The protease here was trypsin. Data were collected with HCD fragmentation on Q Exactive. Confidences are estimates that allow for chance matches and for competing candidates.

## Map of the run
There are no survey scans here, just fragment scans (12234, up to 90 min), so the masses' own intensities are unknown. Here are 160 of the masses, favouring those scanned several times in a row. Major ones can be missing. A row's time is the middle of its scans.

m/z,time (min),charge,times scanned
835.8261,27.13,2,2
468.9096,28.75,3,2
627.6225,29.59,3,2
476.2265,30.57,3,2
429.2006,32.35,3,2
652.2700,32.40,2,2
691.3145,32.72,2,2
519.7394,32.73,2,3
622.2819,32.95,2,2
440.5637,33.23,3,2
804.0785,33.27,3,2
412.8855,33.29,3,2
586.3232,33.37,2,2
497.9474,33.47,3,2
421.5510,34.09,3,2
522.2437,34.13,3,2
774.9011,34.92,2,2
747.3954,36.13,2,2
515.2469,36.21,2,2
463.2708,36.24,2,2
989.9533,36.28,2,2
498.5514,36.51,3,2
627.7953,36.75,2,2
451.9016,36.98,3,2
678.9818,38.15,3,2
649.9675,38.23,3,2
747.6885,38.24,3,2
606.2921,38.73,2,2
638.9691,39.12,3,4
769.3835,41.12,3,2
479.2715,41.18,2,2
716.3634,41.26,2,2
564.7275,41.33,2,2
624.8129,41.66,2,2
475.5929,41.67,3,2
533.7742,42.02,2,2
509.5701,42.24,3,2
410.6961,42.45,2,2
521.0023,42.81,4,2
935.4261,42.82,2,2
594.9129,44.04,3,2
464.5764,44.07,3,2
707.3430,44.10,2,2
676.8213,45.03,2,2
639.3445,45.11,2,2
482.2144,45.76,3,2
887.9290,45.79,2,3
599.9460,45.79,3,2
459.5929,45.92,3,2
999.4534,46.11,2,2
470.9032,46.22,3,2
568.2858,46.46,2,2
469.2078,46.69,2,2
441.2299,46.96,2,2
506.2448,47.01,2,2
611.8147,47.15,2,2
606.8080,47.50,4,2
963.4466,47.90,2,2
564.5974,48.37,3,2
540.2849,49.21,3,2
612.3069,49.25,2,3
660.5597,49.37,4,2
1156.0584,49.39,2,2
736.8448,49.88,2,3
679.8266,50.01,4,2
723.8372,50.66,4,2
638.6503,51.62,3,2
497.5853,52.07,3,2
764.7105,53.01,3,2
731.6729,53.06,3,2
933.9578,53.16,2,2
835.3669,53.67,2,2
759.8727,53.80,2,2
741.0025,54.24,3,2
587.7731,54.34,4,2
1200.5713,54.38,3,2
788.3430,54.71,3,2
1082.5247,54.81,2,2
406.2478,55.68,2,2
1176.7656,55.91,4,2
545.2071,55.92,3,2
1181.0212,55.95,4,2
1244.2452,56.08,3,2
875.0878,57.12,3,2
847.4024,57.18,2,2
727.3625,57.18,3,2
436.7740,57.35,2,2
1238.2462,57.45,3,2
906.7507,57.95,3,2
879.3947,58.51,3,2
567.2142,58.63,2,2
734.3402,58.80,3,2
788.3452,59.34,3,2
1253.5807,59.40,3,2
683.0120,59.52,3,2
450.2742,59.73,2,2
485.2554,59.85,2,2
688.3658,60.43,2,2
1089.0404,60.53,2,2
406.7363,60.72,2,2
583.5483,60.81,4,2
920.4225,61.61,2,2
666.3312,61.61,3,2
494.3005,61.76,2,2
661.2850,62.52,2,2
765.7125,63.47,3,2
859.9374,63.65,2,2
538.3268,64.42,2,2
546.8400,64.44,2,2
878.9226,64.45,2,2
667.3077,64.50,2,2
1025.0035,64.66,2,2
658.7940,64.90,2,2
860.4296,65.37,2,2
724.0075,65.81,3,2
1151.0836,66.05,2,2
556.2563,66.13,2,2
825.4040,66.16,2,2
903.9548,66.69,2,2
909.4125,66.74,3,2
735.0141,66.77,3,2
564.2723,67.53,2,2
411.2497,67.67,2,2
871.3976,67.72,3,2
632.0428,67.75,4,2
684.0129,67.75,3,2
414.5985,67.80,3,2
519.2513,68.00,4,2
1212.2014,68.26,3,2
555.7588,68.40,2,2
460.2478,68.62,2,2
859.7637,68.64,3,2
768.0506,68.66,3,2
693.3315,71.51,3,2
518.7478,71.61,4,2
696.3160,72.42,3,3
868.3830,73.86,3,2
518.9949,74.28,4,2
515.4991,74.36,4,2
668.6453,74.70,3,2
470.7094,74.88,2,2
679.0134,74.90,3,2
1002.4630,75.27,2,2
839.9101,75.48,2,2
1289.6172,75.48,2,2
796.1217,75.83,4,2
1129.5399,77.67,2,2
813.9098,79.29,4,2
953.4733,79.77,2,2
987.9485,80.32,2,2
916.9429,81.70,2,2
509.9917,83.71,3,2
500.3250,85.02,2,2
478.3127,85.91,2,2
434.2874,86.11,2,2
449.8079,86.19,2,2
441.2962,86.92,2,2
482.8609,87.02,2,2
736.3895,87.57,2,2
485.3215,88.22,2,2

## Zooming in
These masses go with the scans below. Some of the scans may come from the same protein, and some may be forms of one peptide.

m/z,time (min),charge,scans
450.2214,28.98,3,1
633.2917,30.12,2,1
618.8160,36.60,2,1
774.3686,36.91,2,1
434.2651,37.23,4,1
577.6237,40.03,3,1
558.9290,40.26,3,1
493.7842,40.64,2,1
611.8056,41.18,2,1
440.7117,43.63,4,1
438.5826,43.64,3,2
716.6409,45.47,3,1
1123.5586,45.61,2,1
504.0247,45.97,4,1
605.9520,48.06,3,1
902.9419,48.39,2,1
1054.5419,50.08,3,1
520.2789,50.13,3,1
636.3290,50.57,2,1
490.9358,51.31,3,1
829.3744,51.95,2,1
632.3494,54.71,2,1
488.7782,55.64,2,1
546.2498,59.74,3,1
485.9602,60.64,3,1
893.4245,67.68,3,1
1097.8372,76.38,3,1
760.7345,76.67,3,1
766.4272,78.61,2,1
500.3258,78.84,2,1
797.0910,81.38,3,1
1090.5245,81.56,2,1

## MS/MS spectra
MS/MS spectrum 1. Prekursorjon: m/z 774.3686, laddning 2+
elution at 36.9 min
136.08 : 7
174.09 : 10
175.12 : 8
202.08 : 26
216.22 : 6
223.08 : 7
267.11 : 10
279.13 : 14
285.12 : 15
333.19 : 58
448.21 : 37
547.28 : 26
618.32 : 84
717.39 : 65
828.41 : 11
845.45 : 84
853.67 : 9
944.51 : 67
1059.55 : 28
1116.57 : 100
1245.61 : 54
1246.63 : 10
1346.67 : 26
Fragment assignments:
- 174.09: a2
- 175.12: y1
- 202.08: b2
- 285.12: b3-H2O
- 333.19: y3
- 448.21: y4
- 547.28: y5
- 618.32: y6
- 717.39: y7
- 828.41: y8-NH3
- 845.45: y8
- 944.51: y9
- 1059.55: y10
- 1116.57: y11
- 1245.61: y12
- 1346.67: y13
Best candidate: NSTEGDVQVAVDGTR, 99%

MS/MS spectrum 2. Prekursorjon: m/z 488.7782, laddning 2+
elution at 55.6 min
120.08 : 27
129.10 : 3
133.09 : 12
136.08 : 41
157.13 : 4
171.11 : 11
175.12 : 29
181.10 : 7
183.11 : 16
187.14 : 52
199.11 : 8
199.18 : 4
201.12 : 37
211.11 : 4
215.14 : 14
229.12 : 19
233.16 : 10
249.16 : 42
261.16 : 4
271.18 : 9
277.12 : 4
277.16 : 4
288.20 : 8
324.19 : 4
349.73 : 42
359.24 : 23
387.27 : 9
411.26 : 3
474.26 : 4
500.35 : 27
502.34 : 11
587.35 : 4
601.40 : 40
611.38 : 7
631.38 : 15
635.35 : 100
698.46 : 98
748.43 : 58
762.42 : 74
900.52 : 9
Fragment assignments:
- 120.08: F immonium
- 175.12: y1
- 201.12: a2
- 211.11: b2-H2O
- 229.12: b2
- 271.18: y2-NH3
- 288.20: y2
- 324.19: b3-H2O
- 359.24: y3
- 635.35: y5
- 748.43: y6
Best candidate: EVIFEAIR, 98%

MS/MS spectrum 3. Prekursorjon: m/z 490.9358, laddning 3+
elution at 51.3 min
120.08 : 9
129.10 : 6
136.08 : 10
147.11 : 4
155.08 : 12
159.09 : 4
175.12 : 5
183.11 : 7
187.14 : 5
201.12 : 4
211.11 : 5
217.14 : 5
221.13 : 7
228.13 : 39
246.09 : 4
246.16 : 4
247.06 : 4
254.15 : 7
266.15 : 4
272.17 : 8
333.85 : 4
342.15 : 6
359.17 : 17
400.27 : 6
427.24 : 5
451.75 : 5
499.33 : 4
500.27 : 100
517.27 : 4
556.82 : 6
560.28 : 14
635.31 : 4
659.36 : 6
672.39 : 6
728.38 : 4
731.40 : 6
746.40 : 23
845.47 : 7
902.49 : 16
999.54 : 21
Fragment assignments:
- 155.08: internal PG
- 175.12: y1
- 211.11: b2-NH3
- 228.13: b2
- 246.09: internal NM
- 254.15: internal PGV
- 272.17: y2
- 342.15: b3-NH3
- 359.17: b3
- 400.27: y3
- 451.75: y8(2+)
- 499.33: y4
- 500.27: y9(2+)
- 556.82: y10(2+)
- 659.36: y5
- 746.40: y6
- 845.47: y7
- 902.49: y8
- 999.54: y9
Best candidate: LNMIPGVSC(+57.02)VKPR, 99%

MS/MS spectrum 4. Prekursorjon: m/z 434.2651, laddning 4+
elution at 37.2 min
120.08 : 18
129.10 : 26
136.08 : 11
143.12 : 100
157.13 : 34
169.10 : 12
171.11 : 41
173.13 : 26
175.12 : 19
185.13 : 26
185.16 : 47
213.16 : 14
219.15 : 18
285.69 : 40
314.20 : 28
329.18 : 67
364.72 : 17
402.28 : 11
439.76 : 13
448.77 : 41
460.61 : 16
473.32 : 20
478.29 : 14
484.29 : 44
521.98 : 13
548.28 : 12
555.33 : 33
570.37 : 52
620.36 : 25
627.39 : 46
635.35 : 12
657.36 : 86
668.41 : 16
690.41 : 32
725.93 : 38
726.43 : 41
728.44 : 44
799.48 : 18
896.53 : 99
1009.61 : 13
Fragment assignments:
- 143.12: a2
- 157.13: internal IA-CO
- 169.10: internal PA
- 171.11: b2
- 175.12: y1
- 185.13: internal IA
- 185.16: internal VI-CO
- 213.16: internal VI
- 285.69: y5(2+)
- 314.20: y6(2+)
- 364.72: y7(2+)
- 402.28: y3
- 439.76: y9-H2O(2+)
- 448.77: y9(2+)
- 460.61: y14(3+)
- 473.32: y4
- 484.29: y15(3+)
- 521.98: y16(3+)
- 570.37: y5
- 627.39: y6
- 690.41: y14(2+)
- 725.93: y15(2+)
- 726.43: y15(2+) M+1
- 728.44: y7
- 799.48: y8
- 896.53: y9
- 1009.61: y10
Best candidate: AVIAGGQKLPATGPAVKR, 99%

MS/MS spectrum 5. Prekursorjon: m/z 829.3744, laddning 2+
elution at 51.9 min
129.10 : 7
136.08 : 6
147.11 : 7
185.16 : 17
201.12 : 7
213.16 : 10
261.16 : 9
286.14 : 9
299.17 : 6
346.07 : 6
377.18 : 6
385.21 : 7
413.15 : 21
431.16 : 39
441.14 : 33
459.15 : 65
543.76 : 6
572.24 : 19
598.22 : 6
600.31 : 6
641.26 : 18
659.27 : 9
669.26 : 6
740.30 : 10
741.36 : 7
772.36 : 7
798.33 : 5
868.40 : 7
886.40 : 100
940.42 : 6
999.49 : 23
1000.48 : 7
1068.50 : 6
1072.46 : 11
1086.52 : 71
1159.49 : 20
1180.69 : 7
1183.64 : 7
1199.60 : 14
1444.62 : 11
Fragment assignments:
- 129.10: y1-H2O
- 147.11: y1
- 201.12: y2-NH3
- 346.07: b3
- 431.16: a4
- 441.14: b4-H2O
- 459.15: b4
- 543.76: y12(2+)
- 572.24: b5
- 600.31: y13(2+)
- 641.26: b6-H2O
- 659.27: b6
- 772.36: b7
- 868.40: b9-H2O
- 886.40: b9
- 999.49: y11
- 1068.50: y12-H2O
- 1086.52: y12
- 1199.60: y13
Best candidate: C(+39.99)DSIISIGGGSSHDAAK, 40%

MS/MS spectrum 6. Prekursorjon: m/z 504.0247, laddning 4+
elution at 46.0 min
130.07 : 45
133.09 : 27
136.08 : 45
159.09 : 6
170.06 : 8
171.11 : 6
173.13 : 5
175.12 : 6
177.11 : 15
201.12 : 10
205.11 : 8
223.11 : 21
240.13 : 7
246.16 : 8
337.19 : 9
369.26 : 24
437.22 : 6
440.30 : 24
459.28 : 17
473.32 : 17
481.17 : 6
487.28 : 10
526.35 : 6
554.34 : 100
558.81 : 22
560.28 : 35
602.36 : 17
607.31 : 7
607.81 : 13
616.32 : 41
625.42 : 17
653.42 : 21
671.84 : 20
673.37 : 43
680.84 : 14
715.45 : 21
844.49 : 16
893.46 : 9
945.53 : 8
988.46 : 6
Fragment assignments:
- 171.11: internal VA
- 369.26: b3
- 440.30: b4
- 473.32: y4
- 526.35: a5
- 554.34: b5
- 558.81: y10(2+)
- 602.36: y5
- 607.31: y11-H2O(2+)
- 607.81: y11-NH3(2+)
- 616.32: y11(2+)
- 671.84: y12-H2O(2+)
- 680.84: y12(2+)
- 715.45: y6
- 844.49: y7
- 945.53: y8
Best candidate: RLVANVEN(+0.98)GNTELEGLRK, 90%

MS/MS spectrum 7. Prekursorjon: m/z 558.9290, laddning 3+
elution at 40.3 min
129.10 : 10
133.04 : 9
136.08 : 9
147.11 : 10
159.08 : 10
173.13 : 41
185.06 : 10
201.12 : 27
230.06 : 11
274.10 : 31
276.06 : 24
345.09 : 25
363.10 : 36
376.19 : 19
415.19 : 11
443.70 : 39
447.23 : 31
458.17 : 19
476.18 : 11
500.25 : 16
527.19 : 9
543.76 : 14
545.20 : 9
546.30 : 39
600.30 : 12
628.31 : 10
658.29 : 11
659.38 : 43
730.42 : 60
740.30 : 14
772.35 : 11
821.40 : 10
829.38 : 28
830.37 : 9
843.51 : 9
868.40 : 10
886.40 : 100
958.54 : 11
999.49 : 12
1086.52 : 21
Fragment assignments:
- 129.10: y1-H2O
- 133.04: a1
- 147.11: y1
- 201.12: y2-NH3
- 276.06: b2
- 345.09: b3-H2O
- 363.10: b3
- 415.19: y9(2+)
- 443.70: y10(2+)
- 458.17: b4-H2O
- 476.18: b4
- 500.25: y11(2+)
- 543.76: y12(2+)
- 600.30: y13(2+)
- 628.31: y6
- 658.29: b6-H2O
- 772.35: y8
- 829.38: y9
- 868.40: y10-H2O
- 886.40: y10
- 999.49: y11
- 1086.52: y12
Best candidate: C(+57.02)DSIISIGGGSSHDAAK, 99%

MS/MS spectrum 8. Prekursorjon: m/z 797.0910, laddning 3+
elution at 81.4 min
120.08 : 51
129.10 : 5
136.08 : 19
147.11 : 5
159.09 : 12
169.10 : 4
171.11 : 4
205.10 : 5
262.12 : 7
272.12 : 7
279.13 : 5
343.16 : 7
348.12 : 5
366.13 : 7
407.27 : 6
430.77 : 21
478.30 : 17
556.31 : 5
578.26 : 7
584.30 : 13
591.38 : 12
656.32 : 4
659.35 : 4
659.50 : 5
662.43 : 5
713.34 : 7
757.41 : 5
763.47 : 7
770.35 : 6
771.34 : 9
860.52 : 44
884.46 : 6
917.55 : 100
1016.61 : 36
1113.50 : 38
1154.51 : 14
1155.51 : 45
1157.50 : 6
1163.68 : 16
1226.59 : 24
Fragment assignments:
- 120.08: F immonium
- 129.10: y1-H2O
- 147.11: y1
- 171.11: internal GI
- 272.12: internal AAE
- 343.16: b4
- 407.27: y3
- 430.77: y8(2+)
- 478.30: y4
- 556.31: a7
- 584.30: b7
- 591.38: y5
- 662.43: y6
- 713.34: b8
- 763.47: y7
- 860.52: y8
- 917.55: y9
- 1016.61: y10
- 1113.50: b12
- 1163.68: y11
- 1226.59: b13
Best candidate: AAAEAGIEGLDDLFVGPTAIAFIK, 99%

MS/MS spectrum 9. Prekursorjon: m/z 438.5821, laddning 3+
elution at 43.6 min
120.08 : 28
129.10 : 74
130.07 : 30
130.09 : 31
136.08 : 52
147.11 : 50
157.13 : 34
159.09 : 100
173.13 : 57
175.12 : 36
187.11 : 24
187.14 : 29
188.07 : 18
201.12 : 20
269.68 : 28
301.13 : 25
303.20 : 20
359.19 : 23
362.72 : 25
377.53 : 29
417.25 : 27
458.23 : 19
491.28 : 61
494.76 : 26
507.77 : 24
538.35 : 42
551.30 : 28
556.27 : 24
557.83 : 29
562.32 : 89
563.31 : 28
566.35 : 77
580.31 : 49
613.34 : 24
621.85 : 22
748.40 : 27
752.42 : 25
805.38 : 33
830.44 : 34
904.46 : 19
Fragment assignments:
- 129.10: y1-H2O
- 130.09: y1-NH3
- 147.11: y1
- 159.09: W immonium
- 303.20: y3
- 491.28: y5
- 562.32: y6
- 613.34: y11-NH3(2+)
- 621.85: y11(2+)
- 748.40: y7
- 752.42: b6
Best candidate: AQRPLWASTGVK, 99%

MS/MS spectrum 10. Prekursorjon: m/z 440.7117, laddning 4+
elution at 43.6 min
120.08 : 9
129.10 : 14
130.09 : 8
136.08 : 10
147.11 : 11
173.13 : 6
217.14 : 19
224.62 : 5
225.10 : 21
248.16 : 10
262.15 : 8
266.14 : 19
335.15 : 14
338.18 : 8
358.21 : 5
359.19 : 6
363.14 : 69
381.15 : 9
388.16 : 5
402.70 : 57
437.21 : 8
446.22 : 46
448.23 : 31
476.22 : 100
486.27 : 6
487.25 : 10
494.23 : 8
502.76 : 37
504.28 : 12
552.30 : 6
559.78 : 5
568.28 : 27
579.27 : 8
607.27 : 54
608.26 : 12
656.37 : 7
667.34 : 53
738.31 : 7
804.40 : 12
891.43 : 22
Fragment assignments:
- 129.10: y1-H2O
- 130.09: y1-NH3
- 136.08: Y immonium
- 147.11: y1
- 225.10: internal SH
- 248.16: y2
- 338.18: internal LSH
- 358.21: y3-H2O
- 359.19: y3-NH3
- 363.14: b3-H2O
- 381.15: b3
- 388.16: internal SHY
- 402.70: y6(2+)
- 437.21: y7-H2O(2+)
- 446.22: y7(2+)
- 476.22: b4-H2O
- 486.27: y4-H2O
- 487.25: y4-NH3
- 494.23: b4
- 502.76: y8(2+)
- 504.28: y4
- 568.28: y9(2+)
- 607.27: b5-H2O
- 667.34: y5
- 738.31: b6-H2O
- 804.40: y6
- 891.43: y7
Best candidate: ENHLMMLSHYQQTK, 99%

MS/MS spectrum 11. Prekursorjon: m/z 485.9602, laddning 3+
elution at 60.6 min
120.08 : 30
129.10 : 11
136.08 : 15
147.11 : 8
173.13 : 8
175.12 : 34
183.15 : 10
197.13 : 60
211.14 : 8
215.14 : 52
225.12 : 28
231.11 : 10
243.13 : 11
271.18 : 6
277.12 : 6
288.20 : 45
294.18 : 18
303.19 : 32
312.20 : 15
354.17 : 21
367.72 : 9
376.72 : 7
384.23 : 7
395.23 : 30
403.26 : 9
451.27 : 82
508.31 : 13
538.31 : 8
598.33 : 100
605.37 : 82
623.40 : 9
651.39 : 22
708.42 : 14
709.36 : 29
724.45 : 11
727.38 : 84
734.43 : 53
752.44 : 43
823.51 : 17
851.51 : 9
Fragment assignments:
- 120.08: F immonium
- 129.10: y1-H2O
- 147.11: y1
- 183.15: internal PI-CO
- 197.13: internal VP
- 211.14: internal PI
- 215.14: internal LT
- 294.18: y2
- 303.19: y5(2+)
- 367.72: b8-H2O(2+)
- 376.72: b8(2+)
- 384.23: b4
- 395.23: y3
- 508.31: y4
- 538.31: b6
- 605.37: y5
- 623.40: a7
- 651.39: b7
- 724.45: a8
- 734.43: b8-H2O
- 752.44: b8
- 823.51: a9
- 851.51: b9
Best candidate: AGVRPGLTVPITFK, 99%

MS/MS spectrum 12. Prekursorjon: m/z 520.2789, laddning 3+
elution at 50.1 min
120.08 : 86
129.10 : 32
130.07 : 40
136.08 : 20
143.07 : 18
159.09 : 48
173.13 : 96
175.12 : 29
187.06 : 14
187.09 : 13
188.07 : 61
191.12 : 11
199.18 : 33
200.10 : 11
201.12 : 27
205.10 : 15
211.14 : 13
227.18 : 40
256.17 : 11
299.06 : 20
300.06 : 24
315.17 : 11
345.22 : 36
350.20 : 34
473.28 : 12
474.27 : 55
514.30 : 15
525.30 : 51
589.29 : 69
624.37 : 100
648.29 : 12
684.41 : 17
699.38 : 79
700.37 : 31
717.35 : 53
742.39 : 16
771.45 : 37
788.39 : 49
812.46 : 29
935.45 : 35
Fragment assignments:
- 120.08: F immonium
- 175.12: y1
- 200.10: internal AQ
- 211.14: internal PI
- 315.17: b3
- 345.22: y3
- 474.27: y4
- 525.30: b5
- 589.29: y5
- 624.37: b6
- 717.35: y6
- 771.45: b7
- 788.39: y7
- 935.45: y8
Best candidate: KGEPIVFAQDEGIR, 99%

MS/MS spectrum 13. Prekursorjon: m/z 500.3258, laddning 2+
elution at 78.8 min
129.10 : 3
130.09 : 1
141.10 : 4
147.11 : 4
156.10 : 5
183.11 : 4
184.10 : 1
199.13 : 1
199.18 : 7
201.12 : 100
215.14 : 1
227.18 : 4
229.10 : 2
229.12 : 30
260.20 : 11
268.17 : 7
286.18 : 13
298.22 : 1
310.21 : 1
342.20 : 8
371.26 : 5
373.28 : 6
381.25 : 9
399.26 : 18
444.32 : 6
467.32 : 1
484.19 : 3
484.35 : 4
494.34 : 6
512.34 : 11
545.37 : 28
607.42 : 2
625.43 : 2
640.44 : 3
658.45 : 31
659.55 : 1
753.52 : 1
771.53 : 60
Fragment assignments:
- 129.10: y1-H2O
- 130.09: y1-NH3
- 147.11: y1
- 199.18: internal IL-CO
- 201.12: a2
- 215.14: internal LT
- 227.18: internal IL
- 229.12: b2
- 260.20: y2
- 268.17: internal LTA-H2O
- 286.18: internal LTA
- 342.20: b3
- 373.28: y3
- 399.26: internal LLTA
- 444.32: y4
- 545.37: y5
- 640.44: y6-H2O
- 658.45: y6
- 753.52: y7-H2O
- 771.53: y7
Best candidate: DILLTALLK, 99%

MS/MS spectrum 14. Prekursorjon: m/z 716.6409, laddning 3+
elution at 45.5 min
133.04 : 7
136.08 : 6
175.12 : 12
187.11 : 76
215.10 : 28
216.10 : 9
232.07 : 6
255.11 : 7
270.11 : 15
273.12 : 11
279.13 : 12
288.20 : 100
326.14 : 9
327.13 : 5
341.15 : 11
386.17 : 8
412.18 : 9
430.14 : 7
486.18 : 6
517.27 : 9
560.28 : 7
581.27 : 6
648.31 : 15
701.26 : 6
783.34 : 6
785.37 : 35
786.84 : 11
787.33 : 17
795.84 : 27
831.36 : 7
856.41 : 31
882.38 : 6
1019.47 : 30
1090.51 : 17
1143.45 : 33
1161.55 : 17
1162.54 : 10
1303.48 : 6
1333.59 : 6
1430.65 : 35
Fragment assignments:
- 133.04: C(cam) immonium
- 136.08: Y immonium
- 175.12: y1
- 187.11: a2
- 215.10: b2
- 216.10: internal NT
- 232.07: internal AC(+57.02)
- 255.11: internal GNT-H2O
- 270.11: internal PGD
- 273.12: internal GNT
- 288.20: y2
- 341.15: internal PGDA
- 386.17: b4
- 412.18: internal PGDAA
- 430.14: internal C(+57.02)PGD
- 517.27: y4
- 581.27: y10(2+)
- 648.31: y5
- 701.26: b7-NH3
- 785.37: y6
- 786.84: y14-H2O(2+)
- 787.33: y14-NH3(2+)
- 795.84: y14(2+)
- 831.36: y15(2+)
- 856.41: y7
- 1019.47: y8
- 1090.51: y9
- 1161.55: y10
- 1333.59: y12
- 1430.65: y13
Best candidate: DVGNTAC(+57.02)PGDAAYAHMNDIR, 90%

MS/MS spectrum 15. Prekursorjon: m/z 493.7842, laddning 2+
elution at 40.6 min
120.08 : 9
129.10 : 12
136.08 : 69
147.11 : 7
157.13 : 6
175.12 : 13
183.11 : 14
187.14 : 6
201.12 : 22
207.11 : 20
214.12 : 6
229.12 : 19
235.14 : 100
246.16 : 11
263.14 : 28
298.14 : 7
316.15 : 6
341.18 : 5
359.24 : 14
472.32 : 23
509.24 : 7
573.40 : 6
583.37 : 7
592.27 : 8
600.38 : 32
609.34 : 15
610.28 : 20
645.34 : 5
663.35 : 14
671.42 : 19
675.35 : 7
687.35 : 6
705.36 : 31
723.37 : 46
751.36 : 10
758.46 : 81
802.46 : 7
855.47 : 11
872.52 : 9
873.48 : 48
Fragment assignments:
- 175.12: y1
- 201.12: a2
- 229.12: b2
- 246.16: y2
- 298.14: b3-H2O
- 316.15: b3
- 359.24: y3
- 472.32: y4
- 600.38: y5
- 671.42: y6
- 758.46: y7
- 855.47: y8-H2O
- 873.48: y8
Best candidate: LDSAQILAR, 99%

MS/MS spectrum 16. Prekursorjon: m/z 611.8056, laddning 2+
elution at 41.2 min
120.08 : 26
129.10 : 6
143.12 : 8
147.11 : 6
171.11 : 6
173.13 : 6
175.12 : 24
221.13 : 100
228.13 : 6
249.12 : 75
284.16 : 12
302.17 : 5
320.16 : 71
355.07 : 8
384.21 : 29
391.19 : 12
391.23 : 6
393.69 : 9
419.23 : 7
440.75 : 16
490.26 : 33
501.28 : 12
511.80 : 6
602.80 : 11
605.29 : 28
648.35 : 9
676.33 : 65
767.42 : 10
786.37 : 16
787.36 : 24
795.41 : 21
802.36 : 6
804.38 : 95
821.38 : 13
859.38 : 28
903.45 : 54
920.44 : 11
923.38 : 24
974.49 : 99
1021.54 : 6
Fragment assignments:
- 120.08: F immonium
- 143.12: internal AV-CO
- 171.11: internal AV
- 175.12: y1
- 221.13: a2
- 228.13: internal VQ
- 249.12: b2
- 320.16: b3
- 391.19: y3
- 391.23: a4
- 393.69: y7-H2O(2+)
- 419.23: b4
- 490.26: y4
- 602.80: p-H2O(2+)
- 605.29: y5
- 676.33: y6
- 786.37: y7-H2O
- 787.36: y7-NH3
- 804.38: y7
- 903.45: y8
- 974.49: y9
Best candidate: TFAVQADVTDR, 99%

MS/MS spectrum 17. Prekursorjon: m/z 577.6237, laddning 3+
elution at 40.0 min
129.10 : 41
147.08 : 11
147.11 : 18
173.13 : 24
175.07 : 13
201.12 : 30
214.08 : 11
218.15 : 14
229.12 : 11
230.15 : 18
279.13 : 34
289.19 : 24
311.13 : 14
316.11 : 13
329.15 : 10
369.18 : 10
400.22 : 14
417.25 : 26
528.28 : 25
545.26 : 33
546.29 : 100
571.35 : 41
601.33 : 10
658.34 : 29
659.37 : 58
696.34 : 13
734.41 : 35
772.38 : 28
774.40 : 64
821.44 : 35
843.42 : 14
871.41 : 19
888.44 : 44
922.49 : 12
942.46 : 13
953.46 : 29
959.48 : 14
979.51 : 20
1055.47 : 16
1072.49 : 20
Fragment assignments:
- 129.10: y1-H2O
- 147.11: y1
- 201.12: y2-NH3
- 218.15: y2
- 229.12: internal DL
- 230.15: b2
- 289.19: y3
- 311.13: internal EQA-H2O
- 316.11: internal AED
- 329.15: internal EQA
- 417.25: y4
- 528.28: y5-H2O
- 545.26: b5
- 546.29: y5
- 658.34: b6
- 659.37: y6
- 772.38: b7
- 774.40: y7
- 843.42: b8
- 871.41: y8-NH3
- 888.44: y8
- 942.46: y9-NH3
- 959.48: y9
- 1055.47: b10-NH3
- 1072.49: b10
Best candidate: TKAEDLNANDIEQAAK, 99%

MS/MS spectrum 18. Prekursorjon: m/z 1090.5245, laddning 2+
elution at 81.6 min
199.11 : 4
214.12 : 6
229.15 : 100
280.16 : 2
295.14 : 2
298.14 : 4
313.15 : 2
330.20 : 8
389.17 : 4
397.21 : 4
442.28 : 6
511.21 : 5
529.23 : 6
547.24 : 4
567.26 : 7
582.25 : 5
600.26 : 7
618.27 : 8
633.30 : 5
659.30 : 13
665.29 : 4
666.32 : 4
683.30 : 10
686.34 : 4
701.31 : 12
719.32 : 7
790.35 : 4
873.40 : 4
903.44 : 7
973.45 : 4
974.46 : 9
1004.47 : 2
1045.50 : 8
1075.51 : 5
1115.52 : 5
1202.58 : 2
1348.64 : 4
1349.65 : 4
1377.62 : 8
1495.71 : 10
Fragment assignments:
- 199.11: internal TP
- 229.15: y2
- 298.14: internal PEA
- 330.20: y3
- 389.17: b4
- 397.21: internal PEAV
- 529.23: b6-H2O
- 547.24: b6
- 600.26: b7-H2O
- 618.27: b7
- 659.30: internal PEAVFD
- 701.31: b8-H2O
- 719.32: b8
- 1115.52: b12
- 1377.62: b14
Best candidate: TTDASAATPEAVFDMIAASTPL, 90%

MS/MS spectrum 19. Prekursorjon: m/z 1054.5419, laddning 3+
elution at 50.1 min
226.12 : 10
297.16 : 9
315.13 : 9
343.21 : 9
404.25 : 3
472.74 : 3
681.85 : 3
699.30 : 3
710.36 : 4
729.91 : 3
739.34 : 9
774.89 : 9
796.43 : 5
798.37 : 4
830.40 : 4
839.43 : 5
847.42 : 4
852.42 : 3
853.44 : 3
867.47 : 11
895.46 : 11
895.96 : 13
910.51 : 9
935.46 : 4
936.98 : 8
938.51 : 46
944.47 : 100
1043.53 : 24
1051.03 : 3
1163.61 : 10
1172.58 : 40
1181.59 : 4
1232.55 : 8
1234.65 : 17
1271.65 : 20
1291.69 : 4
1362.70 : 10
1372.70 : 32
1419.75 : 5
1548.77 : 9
Fragment assignments:
- 226.12: internal PQ
- 297.16: internal APQ
- 315.13: internal GEQ
- 343.21: b3
- 404.25: y4
- 472.74: y9(2+)
- 681.85: b15(2+)
- 710.36: b16(2+)
- 774.89: b17(2+)
- 796.43: b8
- 830.40: y8-NH3
- 847.42: y8
- 867.47: b9
- 895.46: b19(2+)
- 895.96: b19(2+) M+1
- 910.51: a10
- 936.98: b20-H2O(2+)
- 938.51: b10
- 944.47: y9
- 1043.53: y10
- 1051.03: b22-H2O(2+)
- 1163.61: b12
- 1172.58: y11
- 1234.65: b13
- 1271.65: y12
- 1291.69: b14
- 1362.70: b15
- 1372.70: y13
- 1419.75: b16
- 1548.77: b17
Best candidate: SVRPGAVEAAPQAGAGEQITVEVPAQDESAVK, 99%

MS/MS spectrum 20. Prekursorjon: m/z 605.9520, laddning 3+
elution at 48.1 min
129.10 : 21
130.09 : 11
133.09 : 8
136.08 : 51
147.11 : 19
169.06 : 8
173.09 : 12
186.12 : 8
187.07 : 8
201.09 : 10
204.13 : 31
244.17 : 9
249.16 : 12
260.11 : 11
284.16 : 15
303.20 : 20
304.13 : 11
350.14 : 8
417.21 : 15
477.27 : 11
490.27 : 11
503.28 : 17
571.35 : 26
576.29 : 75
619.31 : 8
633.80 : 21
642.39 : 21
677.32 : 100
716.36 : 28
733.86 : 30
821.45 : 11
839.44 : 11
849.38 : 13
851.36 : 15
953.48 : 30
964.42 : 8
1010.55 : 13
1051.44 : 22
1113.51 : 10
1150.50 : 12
Fragment assignments:
- 129.10: y1-H2O
- 130.09: y1-NH3
- 136.08: Y immonium
- 147.11: y1
- 169.06: b2-H2O
- 173.09: internal AE-CO
- 186.12: y2-H2O
- 187.07: b2
- 201.09: internal AE
- 204.13: y2
- 303.20: y3
- 350.14: b3
- 503.28: y5
- 576.29: y10(2+)
- 633.80: y11(2+)
- 677.32: y12(2+)
- 733.86: y13(2+)
Best candidate: EGYISDFRTEDAEVGK, 99%

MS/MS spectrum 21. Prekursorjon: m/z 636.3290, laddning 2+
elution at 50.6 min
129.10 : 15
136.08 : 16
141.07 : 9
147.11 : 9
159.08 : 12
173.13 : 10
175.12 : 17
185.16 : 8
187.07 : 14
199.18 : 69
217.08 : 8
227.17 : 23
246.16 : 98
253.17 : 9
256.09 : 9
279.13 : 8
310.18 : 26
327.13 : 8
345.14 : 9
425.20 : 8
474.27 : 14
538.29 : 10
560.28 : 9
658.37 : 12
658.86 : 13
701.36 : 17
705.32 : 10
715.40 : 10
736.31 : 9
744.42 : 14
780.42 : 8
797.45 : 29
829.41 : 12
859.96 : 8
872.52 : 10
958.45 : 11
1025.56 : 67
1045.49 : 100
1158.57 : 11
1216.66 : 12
Fragment assignments:
- 129.10: y1-H2O
- 136.08: Y immonium
- 147.11: y1
- 199.18: a2
- 217.08: internal SE
- 227.17: b2
- 310.18: y2
- 327.13: internal SEQ-H2O
- 345.14: internal SEQ
- 425.20: y3
- 538.29: y4
- 701.36: y5
- 829.41: y6
- 958.45: y7
- 1045.49: y8
- 1158.57: y9
Best candidate: ILSEQYLDYK, 99%

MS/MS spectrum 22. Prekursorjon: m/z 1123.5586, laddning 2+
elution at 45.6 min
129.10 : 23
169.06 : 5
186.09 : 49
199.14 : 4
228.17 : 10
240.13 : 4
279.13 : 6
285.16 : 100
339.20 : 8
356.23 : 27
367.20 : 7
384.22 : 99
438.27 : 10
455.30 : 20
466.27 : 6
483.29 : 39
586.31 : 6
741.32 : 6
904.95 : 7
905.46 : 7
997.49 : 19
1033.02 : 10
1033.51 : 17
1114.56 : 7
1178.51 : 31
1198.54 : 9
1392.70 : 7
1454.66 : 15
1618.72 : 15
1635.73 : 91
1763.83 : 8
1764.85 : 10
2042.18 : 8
Fragment assignments:
- 169.06: b2-NH3
- 186.09: b2
- 199.14: internal VV
- 228.17: internal VK
- 285.16: b3
- 356.23: a4
- 367.20: b4-NH3
- 384.22: b4
- 455.30: a5
- 466.27: b5-NH3
- 483.29: b5
- 741.32: y13(2+)
- 904.95: b17(2+)
- 997.49: b19(2+)
- 1033.02: b20(2+)
- 1033.51: b20(2+) M+1
- 1114.56: p-H2O(2+)
- 1178.51: y10
- 1618.72: y15-NH3
- 1635.73: y15
- 1763.83: y16
Best candidate: GQVVVKPGTTTPHTEFEGQAY, 99%

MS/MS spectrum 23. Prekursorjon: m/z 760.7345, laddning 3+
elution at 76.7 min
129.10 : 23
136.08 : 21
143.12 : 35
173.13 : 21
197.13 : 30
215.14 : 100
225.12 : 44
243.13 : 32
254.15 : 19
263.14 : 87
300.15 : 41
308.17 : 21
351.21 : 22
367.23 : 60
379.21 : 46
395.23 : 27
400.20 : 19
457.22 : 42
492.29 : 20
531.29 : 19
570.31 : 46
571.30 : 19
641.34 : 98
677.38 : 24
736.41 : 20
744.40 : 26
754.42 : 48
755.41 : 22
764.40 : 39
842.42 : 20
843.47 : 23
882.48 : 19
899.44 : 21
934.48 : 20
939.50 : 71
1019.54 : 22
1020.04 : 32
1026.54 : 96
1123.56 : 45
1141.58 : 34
Fragment assignments:
- 215.14: a2
- 225.12: b2-H2O
- 243.13: b2
- 263.14: y2
- 300.15: b3
- 308.17: internal LGH
- 379.21: internal ALGH
- 395.23: b4-H2O
- 400.20: y3
- 457.22: y4
- 570.31: y5
- 641.34: y6
- 754.42: y7
- 882.48: y9
- 934.48: y18(2+)
- 939.50: y10
- 1019.54: y20(2+)
- 1020.04: y20(2+) M+1
- 1026.54: y11
- 1123.56: b10-H2O
- 1141.58: b10
Best candidate: ELGIEEDKLNISGGAIALGHPF, 99%

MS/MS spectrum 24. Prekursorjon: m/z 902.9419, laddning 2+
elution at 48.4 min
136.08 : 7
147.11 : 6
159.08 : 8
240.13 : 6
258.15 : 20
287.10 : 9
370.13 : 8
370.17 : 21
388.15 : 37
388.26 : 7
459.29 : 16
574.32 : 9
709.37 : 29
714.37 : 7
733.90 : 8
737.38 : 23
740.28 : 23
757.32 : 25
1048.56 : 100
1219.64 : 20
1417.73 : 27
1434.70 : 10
Fragment assignments:
- 136.08: Y immonium
- 147.11: y1
- 159.08: b2
- 258.15: y2-NH3
- 287.10: internal GGGD
- 370.13: b5-H2O
- 370.17: internal PTGN
- 388.15: b5
- 388.26: y3
- 459.29: y4
- 574.32: y5
- 709.37: y13(2+)
- 737.38: y6
- 740.28: b9-NH3
- 757.32: b9
- 1048.56: y9
- 1219.64: y11
- 1417.73: y13
Best candidate: TGGGDPTGNPTLYDAIQK, 99%

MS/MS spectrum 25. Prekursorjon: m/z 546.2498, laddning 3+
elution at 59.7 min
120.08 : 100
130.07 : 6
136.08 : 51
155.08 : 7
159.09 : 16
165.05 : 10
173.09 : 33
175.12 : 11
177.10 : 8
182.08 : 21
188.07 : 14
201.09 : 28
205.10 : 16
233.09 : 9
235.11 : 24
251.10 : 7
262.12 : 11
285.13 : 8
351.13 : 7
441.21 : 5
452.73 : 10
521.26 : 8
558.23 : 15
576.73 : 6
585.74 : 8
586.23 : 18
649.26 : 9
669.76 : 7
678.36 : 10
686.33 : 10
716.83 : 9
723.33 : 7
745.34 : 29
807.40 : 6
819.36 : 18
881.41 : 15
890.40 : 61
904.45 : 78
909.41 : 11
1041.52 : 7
Fragment assignments:
- 120.08: F immonium
- 175.12: y1
- 177.10: a2
- 205.10: b2
- 452.73: y7(2+)
- 521.26: y8(2+)
- 678.36: y5
- 716.83: y11(2+)
- 745.34: y12(2+)
- 807.40: y6
- 904.45: y7
- 1041.52: y8
Best candidate: FGDEFHPELQFDR, 99%

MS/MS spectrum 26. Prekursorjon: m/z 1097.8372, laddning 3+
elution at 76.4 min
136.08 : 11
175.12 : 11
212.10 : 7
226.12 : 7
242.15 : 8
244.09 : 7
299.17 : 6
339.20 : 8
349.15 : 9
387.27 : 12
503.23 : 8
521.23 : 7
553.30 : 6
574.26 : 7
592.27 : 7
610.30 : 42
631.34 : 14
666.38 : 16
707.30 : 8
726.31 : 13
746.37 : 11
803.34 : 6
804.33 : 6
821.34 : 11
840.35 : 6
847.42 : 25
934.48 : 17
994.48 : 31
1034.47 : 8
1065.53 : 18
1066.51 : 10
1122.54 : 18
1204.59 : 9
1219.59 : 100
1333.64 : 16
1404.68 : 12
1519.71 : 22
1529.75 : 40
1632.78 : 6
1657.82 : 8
Fragment assignments:
- 136.08: Y immonium
- 175.12: y1
- 212.10: internal NP
- 226.12: internal PGA
- 244.09: internal DQ
- 349.15: b3
- 387.27: y3
- 503.23: b5-H2O
- 521.23: b5
- 574.26: b6-H2O
- 592.27: b6
- 610.30: y11(2+)
- 631.34: y5
- 707.30: b7
- 746.37: y6
- 803.34: b8-H2O
- 821.34: b8
- 847.42: y7
- 994.48: y8
- 1065.53: y9
- 1122.54: y10
- 1219.59: y11
- 1333.64: y12
- 1404.68: y13
- 1519.71: y14
- 1632.78: y15
Best candidate: GYQTAADNPDQAAQDLIDANPGAFTDEDLVR, 99%

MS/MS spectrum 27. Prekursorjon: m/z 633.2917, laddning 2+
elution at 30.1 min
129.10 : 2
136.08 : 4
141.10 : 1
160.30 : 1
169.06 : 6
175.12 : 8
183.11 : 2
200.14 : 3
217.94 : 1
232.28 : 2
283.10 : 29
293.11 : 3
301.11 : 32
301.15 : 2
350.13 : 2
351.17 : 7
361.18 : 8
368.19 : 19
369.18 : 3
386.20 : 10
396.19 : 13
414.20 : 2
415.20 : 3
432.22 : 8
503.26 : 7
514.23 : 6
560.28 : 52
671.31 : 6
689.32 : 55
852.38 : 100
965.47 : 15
Fragment assignments:
- 136.08: Y immonium
- 169.06: b2-H2O
- 175.12: y1
- 283.10: b3-H2O
- 293.11: internal YE
- 301.11: b3
- 350.13: internal YEG
- 361.18: y3
- 386.20: a4
- 396.19: b4-H2O
- 414.20: b4
- 415.20: y4-NH3
- 432.22: y4
- 503.26: y5
- 560.28: y6
- 671.31: y7-H2O
- 689.32: y7
- 852.38: y8
- 965.47: y9
Best candidate: EGNIYEGAAGER, 99%

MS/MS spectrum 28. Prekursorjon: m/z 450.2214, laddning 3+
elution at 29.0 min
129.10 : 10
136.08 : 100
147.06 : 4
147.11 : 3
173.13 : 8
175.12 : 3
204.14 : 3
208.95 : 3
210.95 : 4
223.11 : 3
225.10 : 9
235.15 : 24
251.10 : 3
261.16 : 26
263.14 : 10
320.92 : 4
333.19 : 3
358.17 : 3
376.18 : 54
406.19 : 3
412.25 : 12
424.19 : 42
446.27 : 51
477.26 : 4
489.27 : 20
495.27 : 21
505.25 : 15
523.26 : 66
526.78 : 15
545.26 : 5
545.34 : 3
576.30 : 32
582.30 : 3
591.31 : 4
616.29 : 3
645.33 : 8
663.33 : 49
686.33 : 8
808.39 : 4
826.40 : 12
Fragment assignments:
- 129.10: y1-H2O
- 136.08: Y immonium
- 147.11: y1
- 204.14: y2
- 223.11: internal YS-CO
- 225.10: b2
- 235.15: internal VY-CO
- 251.10: internal YS
- 261.16: y3
- 263.14: internal VY
- 358.17: y4-H2O
- 376.18: y4
- 406.19: b5-H2O
- 424.19: b5
- 489.27: y5
- 495.27: a6
- 505.25: b6-H2O
- 523.26: b6
- 576.30: y6
- 645.33: y7-H2O
- 663.33: y7
- 686.33: b7
- 808.39: y8-H2O
- 826.40: y8
Best candidate: HSAAGVYSSIN(+0.98)GGK, 99%

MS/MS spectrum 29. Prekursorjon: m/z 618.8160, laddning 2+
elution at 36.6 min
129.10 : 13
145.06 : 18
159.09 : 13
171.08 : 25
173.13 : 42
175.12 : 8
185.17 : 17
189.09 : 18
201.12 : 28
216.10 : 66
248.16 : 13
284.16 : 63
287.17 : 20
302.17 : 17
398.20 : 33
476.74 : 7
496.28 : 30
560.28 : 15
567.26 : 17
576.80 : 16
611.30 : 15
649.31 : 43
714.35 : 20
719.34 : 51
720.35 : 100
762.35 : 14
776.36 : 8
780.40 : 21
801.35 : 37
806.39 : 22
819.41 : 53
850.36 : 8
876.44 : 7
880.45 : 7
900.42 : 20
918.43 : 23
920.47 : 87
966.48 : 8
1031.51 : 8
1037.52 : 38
Fragment assignments:
- 145.06: b2
- 175.12: y1
- 216.10: b3
- 398.20: b5-H2O
- 649.31: y6
- 720.35: y7
- 819.41: y8
- 920.47: y9
Best candidate: SGAVTVATNMAGR with an M+2 precursor, 99%

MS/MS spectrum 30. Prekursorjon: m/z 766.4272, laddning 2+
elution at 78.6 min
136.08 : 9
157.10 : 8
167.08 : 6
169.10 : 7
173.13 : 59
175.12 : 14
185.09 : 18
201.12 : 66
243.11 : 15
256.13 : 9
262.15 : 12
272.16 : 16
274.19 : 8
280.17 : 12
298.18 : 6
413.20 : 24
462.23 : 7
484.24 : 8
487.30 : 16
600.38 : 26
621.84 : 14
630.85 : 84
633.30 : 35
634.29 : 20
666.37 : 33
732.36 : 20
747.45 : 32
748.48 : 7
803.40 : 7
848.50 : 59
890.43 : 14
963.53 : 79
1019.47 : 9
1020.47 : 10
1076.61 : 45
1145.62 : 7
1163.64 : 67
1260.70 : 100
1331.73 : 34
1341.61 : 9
Fragment assignments:
- 157.10: internal PS-CO
- 167.08: internal PS-H2O
- 169.10: internal AP
- 173.13: a2
- 175.12: y1
- 185.09: internal PS
- 201.12: b2
- 256.13: internal APS
- 272.16: b3
- 274.19: y2
- 280.17: internal PSL-H2O
- 298.18: internal PSL
- 413.20: internal PSLD
- 487.30: y4
- 600.38: y5
- 621.84: y11-H2O(2+)
- 630.85: y11(2+)
- 666.37: y12(2+)
- 747.45: y6
- 848.50: y7
- 963.53: y8
- 1076.61: y9
- 1145.62: y10-H2O
- 1163.64: y10
- 1260.70: y11
- 1331.73: y12
Best candidate: TVAPSLDTFLNVVR, 99%

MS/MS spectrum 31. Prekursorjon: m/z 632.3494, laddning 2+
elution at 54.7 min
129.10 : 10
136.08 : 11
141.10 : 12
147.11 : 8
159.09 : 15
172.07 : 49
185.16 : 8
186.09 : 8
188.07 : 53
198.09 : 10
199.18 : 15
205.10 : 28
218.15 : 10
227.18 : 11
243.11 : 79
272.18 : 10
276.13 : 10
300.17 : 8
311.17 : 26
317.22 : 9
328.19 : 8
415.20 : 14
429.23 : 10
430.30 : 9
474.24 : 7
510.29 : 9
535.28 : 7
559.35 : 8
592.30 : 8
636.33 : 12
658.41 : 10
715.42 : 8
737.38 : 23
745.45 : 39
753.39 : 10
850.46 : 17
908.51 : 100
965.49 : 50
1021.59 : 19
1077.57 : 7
Fragment assignments:
- 129.10: y1-H2O
- 136.08: Y immonium
- 147.11: y1
- 172.07: b2
- 186.09: internal NA
- 218.15: y2
- 243.11: b3
- 317.22: y3
- 429.23: internal SVEL
- 430.30: y4
- 559.35: y5
- 658.41: y6
- 745.45: y7
- 908.51: y8
- 1021.59: y9
Best candidate: GNAIYSVELVAK, 99%

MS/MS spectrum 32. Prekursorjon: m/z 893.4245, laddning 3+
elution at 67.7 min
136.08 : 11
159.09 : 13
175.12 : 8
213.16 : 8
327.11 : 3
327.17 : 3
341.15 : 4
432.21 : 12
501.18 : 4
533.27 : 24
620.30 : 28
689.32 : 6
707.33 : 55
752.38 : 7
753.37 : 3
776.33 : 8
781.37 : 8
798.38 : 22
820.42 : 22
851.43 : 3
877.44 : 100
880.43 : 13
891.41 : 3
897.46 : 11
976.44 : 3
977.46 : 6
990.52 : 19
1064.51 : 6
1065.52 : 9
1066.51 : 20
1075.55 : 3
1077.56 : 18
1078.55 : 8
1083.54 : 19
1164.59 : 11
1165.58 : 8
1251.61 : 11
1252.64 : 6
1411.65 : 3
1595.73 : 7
Fragment assignments:
- 159.09: W immonium
- 175.12: y1
- 213.16: b2
- 533.27: y5
- 620.30: y6
- 689.32: y7-H2O
- 707.33: y7
- 752.38: b7-NH3
- 798.38: y16(2+)
- 820.42: y8
- 877.44: y9
- 880.43: b9-NH3
- 891.41: y17(2+)
- 897.46: b9
- 990.52: y10
- 1065.52: b10-H2O
- 1066.51: b10-NH3
- 1077.56: y11
- 1083.54: b10
- 1164.59: y12
- 1251.61: y13
- 1411.65: y14
- 1595.73: y16
Best candidate: VLANQGWGAWPSC(+57.02)SSSLGLSSGATER, 99%

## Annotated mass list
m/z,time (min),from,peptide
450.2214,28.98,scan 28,HSAAGVYSSIN(+0.98)GGK
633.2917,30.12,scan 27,EGNIYEGAAGER
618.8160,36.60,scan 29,SGAVTVATNMAGR with an M+2 precursor
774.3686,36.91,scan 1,NSTEGDVQVAVDGTR
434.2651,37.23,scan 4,AVIAGGQKLPATGPAVKR
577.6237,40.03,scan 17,TKAEDLNANDIEQAAK
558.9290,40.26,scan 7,C(+57.02)DSIISIGGGSSHDAAK
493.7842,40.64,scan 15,LDSAQILAR
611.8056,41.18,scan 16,TFAVQADVTDR
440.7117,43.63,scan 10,ENHLMMLSHYQQTK
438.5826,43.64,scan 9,AQRPLWASTGVK
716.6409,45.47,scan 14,DVGNTAC(+57.02)PGDAAYAHMNDIR
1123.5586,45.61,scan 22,GQVVVKPGTTTPHTEFEGQAY
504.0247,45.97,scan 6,RLVANVEN(+0.98)GNTELEGLRK
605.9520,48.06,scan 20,EGYISDFRTEDAEVGK
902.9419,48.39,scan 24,TGGGDPTGNPTLYDAIQK
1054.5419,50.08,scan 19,SVRPGAVEAAPQAGAGEQITVEVPAQDESAVK
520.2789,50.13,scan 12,KGEPIVFAQDEGIR
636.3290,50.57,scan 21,ILSEQYLDYK
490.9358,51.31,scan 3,LNMIPGVSC(+57.02)VKPR
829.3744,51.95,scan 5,C(+39.99)DSIISIGGGSSHDAAK (only a guess)
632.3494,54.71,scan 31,GNAIYSVELVAK
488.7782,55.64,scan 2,EVIFEAIR
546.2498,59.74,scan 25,FGDEFHPELQFDR
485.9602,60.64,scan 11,AGVRPGLTVPITFK
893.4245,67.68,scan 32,VLANQGWGAWPSC(+57.02)SSSLGLSSGATER
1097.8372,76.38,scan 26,GYQTAADNPDQAAQDLIDANPGAFTDEDLVR
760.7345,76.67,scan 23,ELGIEEDKLNISGGAIALGHPF
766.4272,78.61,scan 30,TVAPSLDTFLNVVR
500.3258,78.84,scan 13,DILLTALLK
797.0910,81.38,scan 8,AAAEAGIEGLDDLFVGPTAIAFIK
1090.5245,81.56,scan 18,TTDASAATPEAVFDMIAASTPL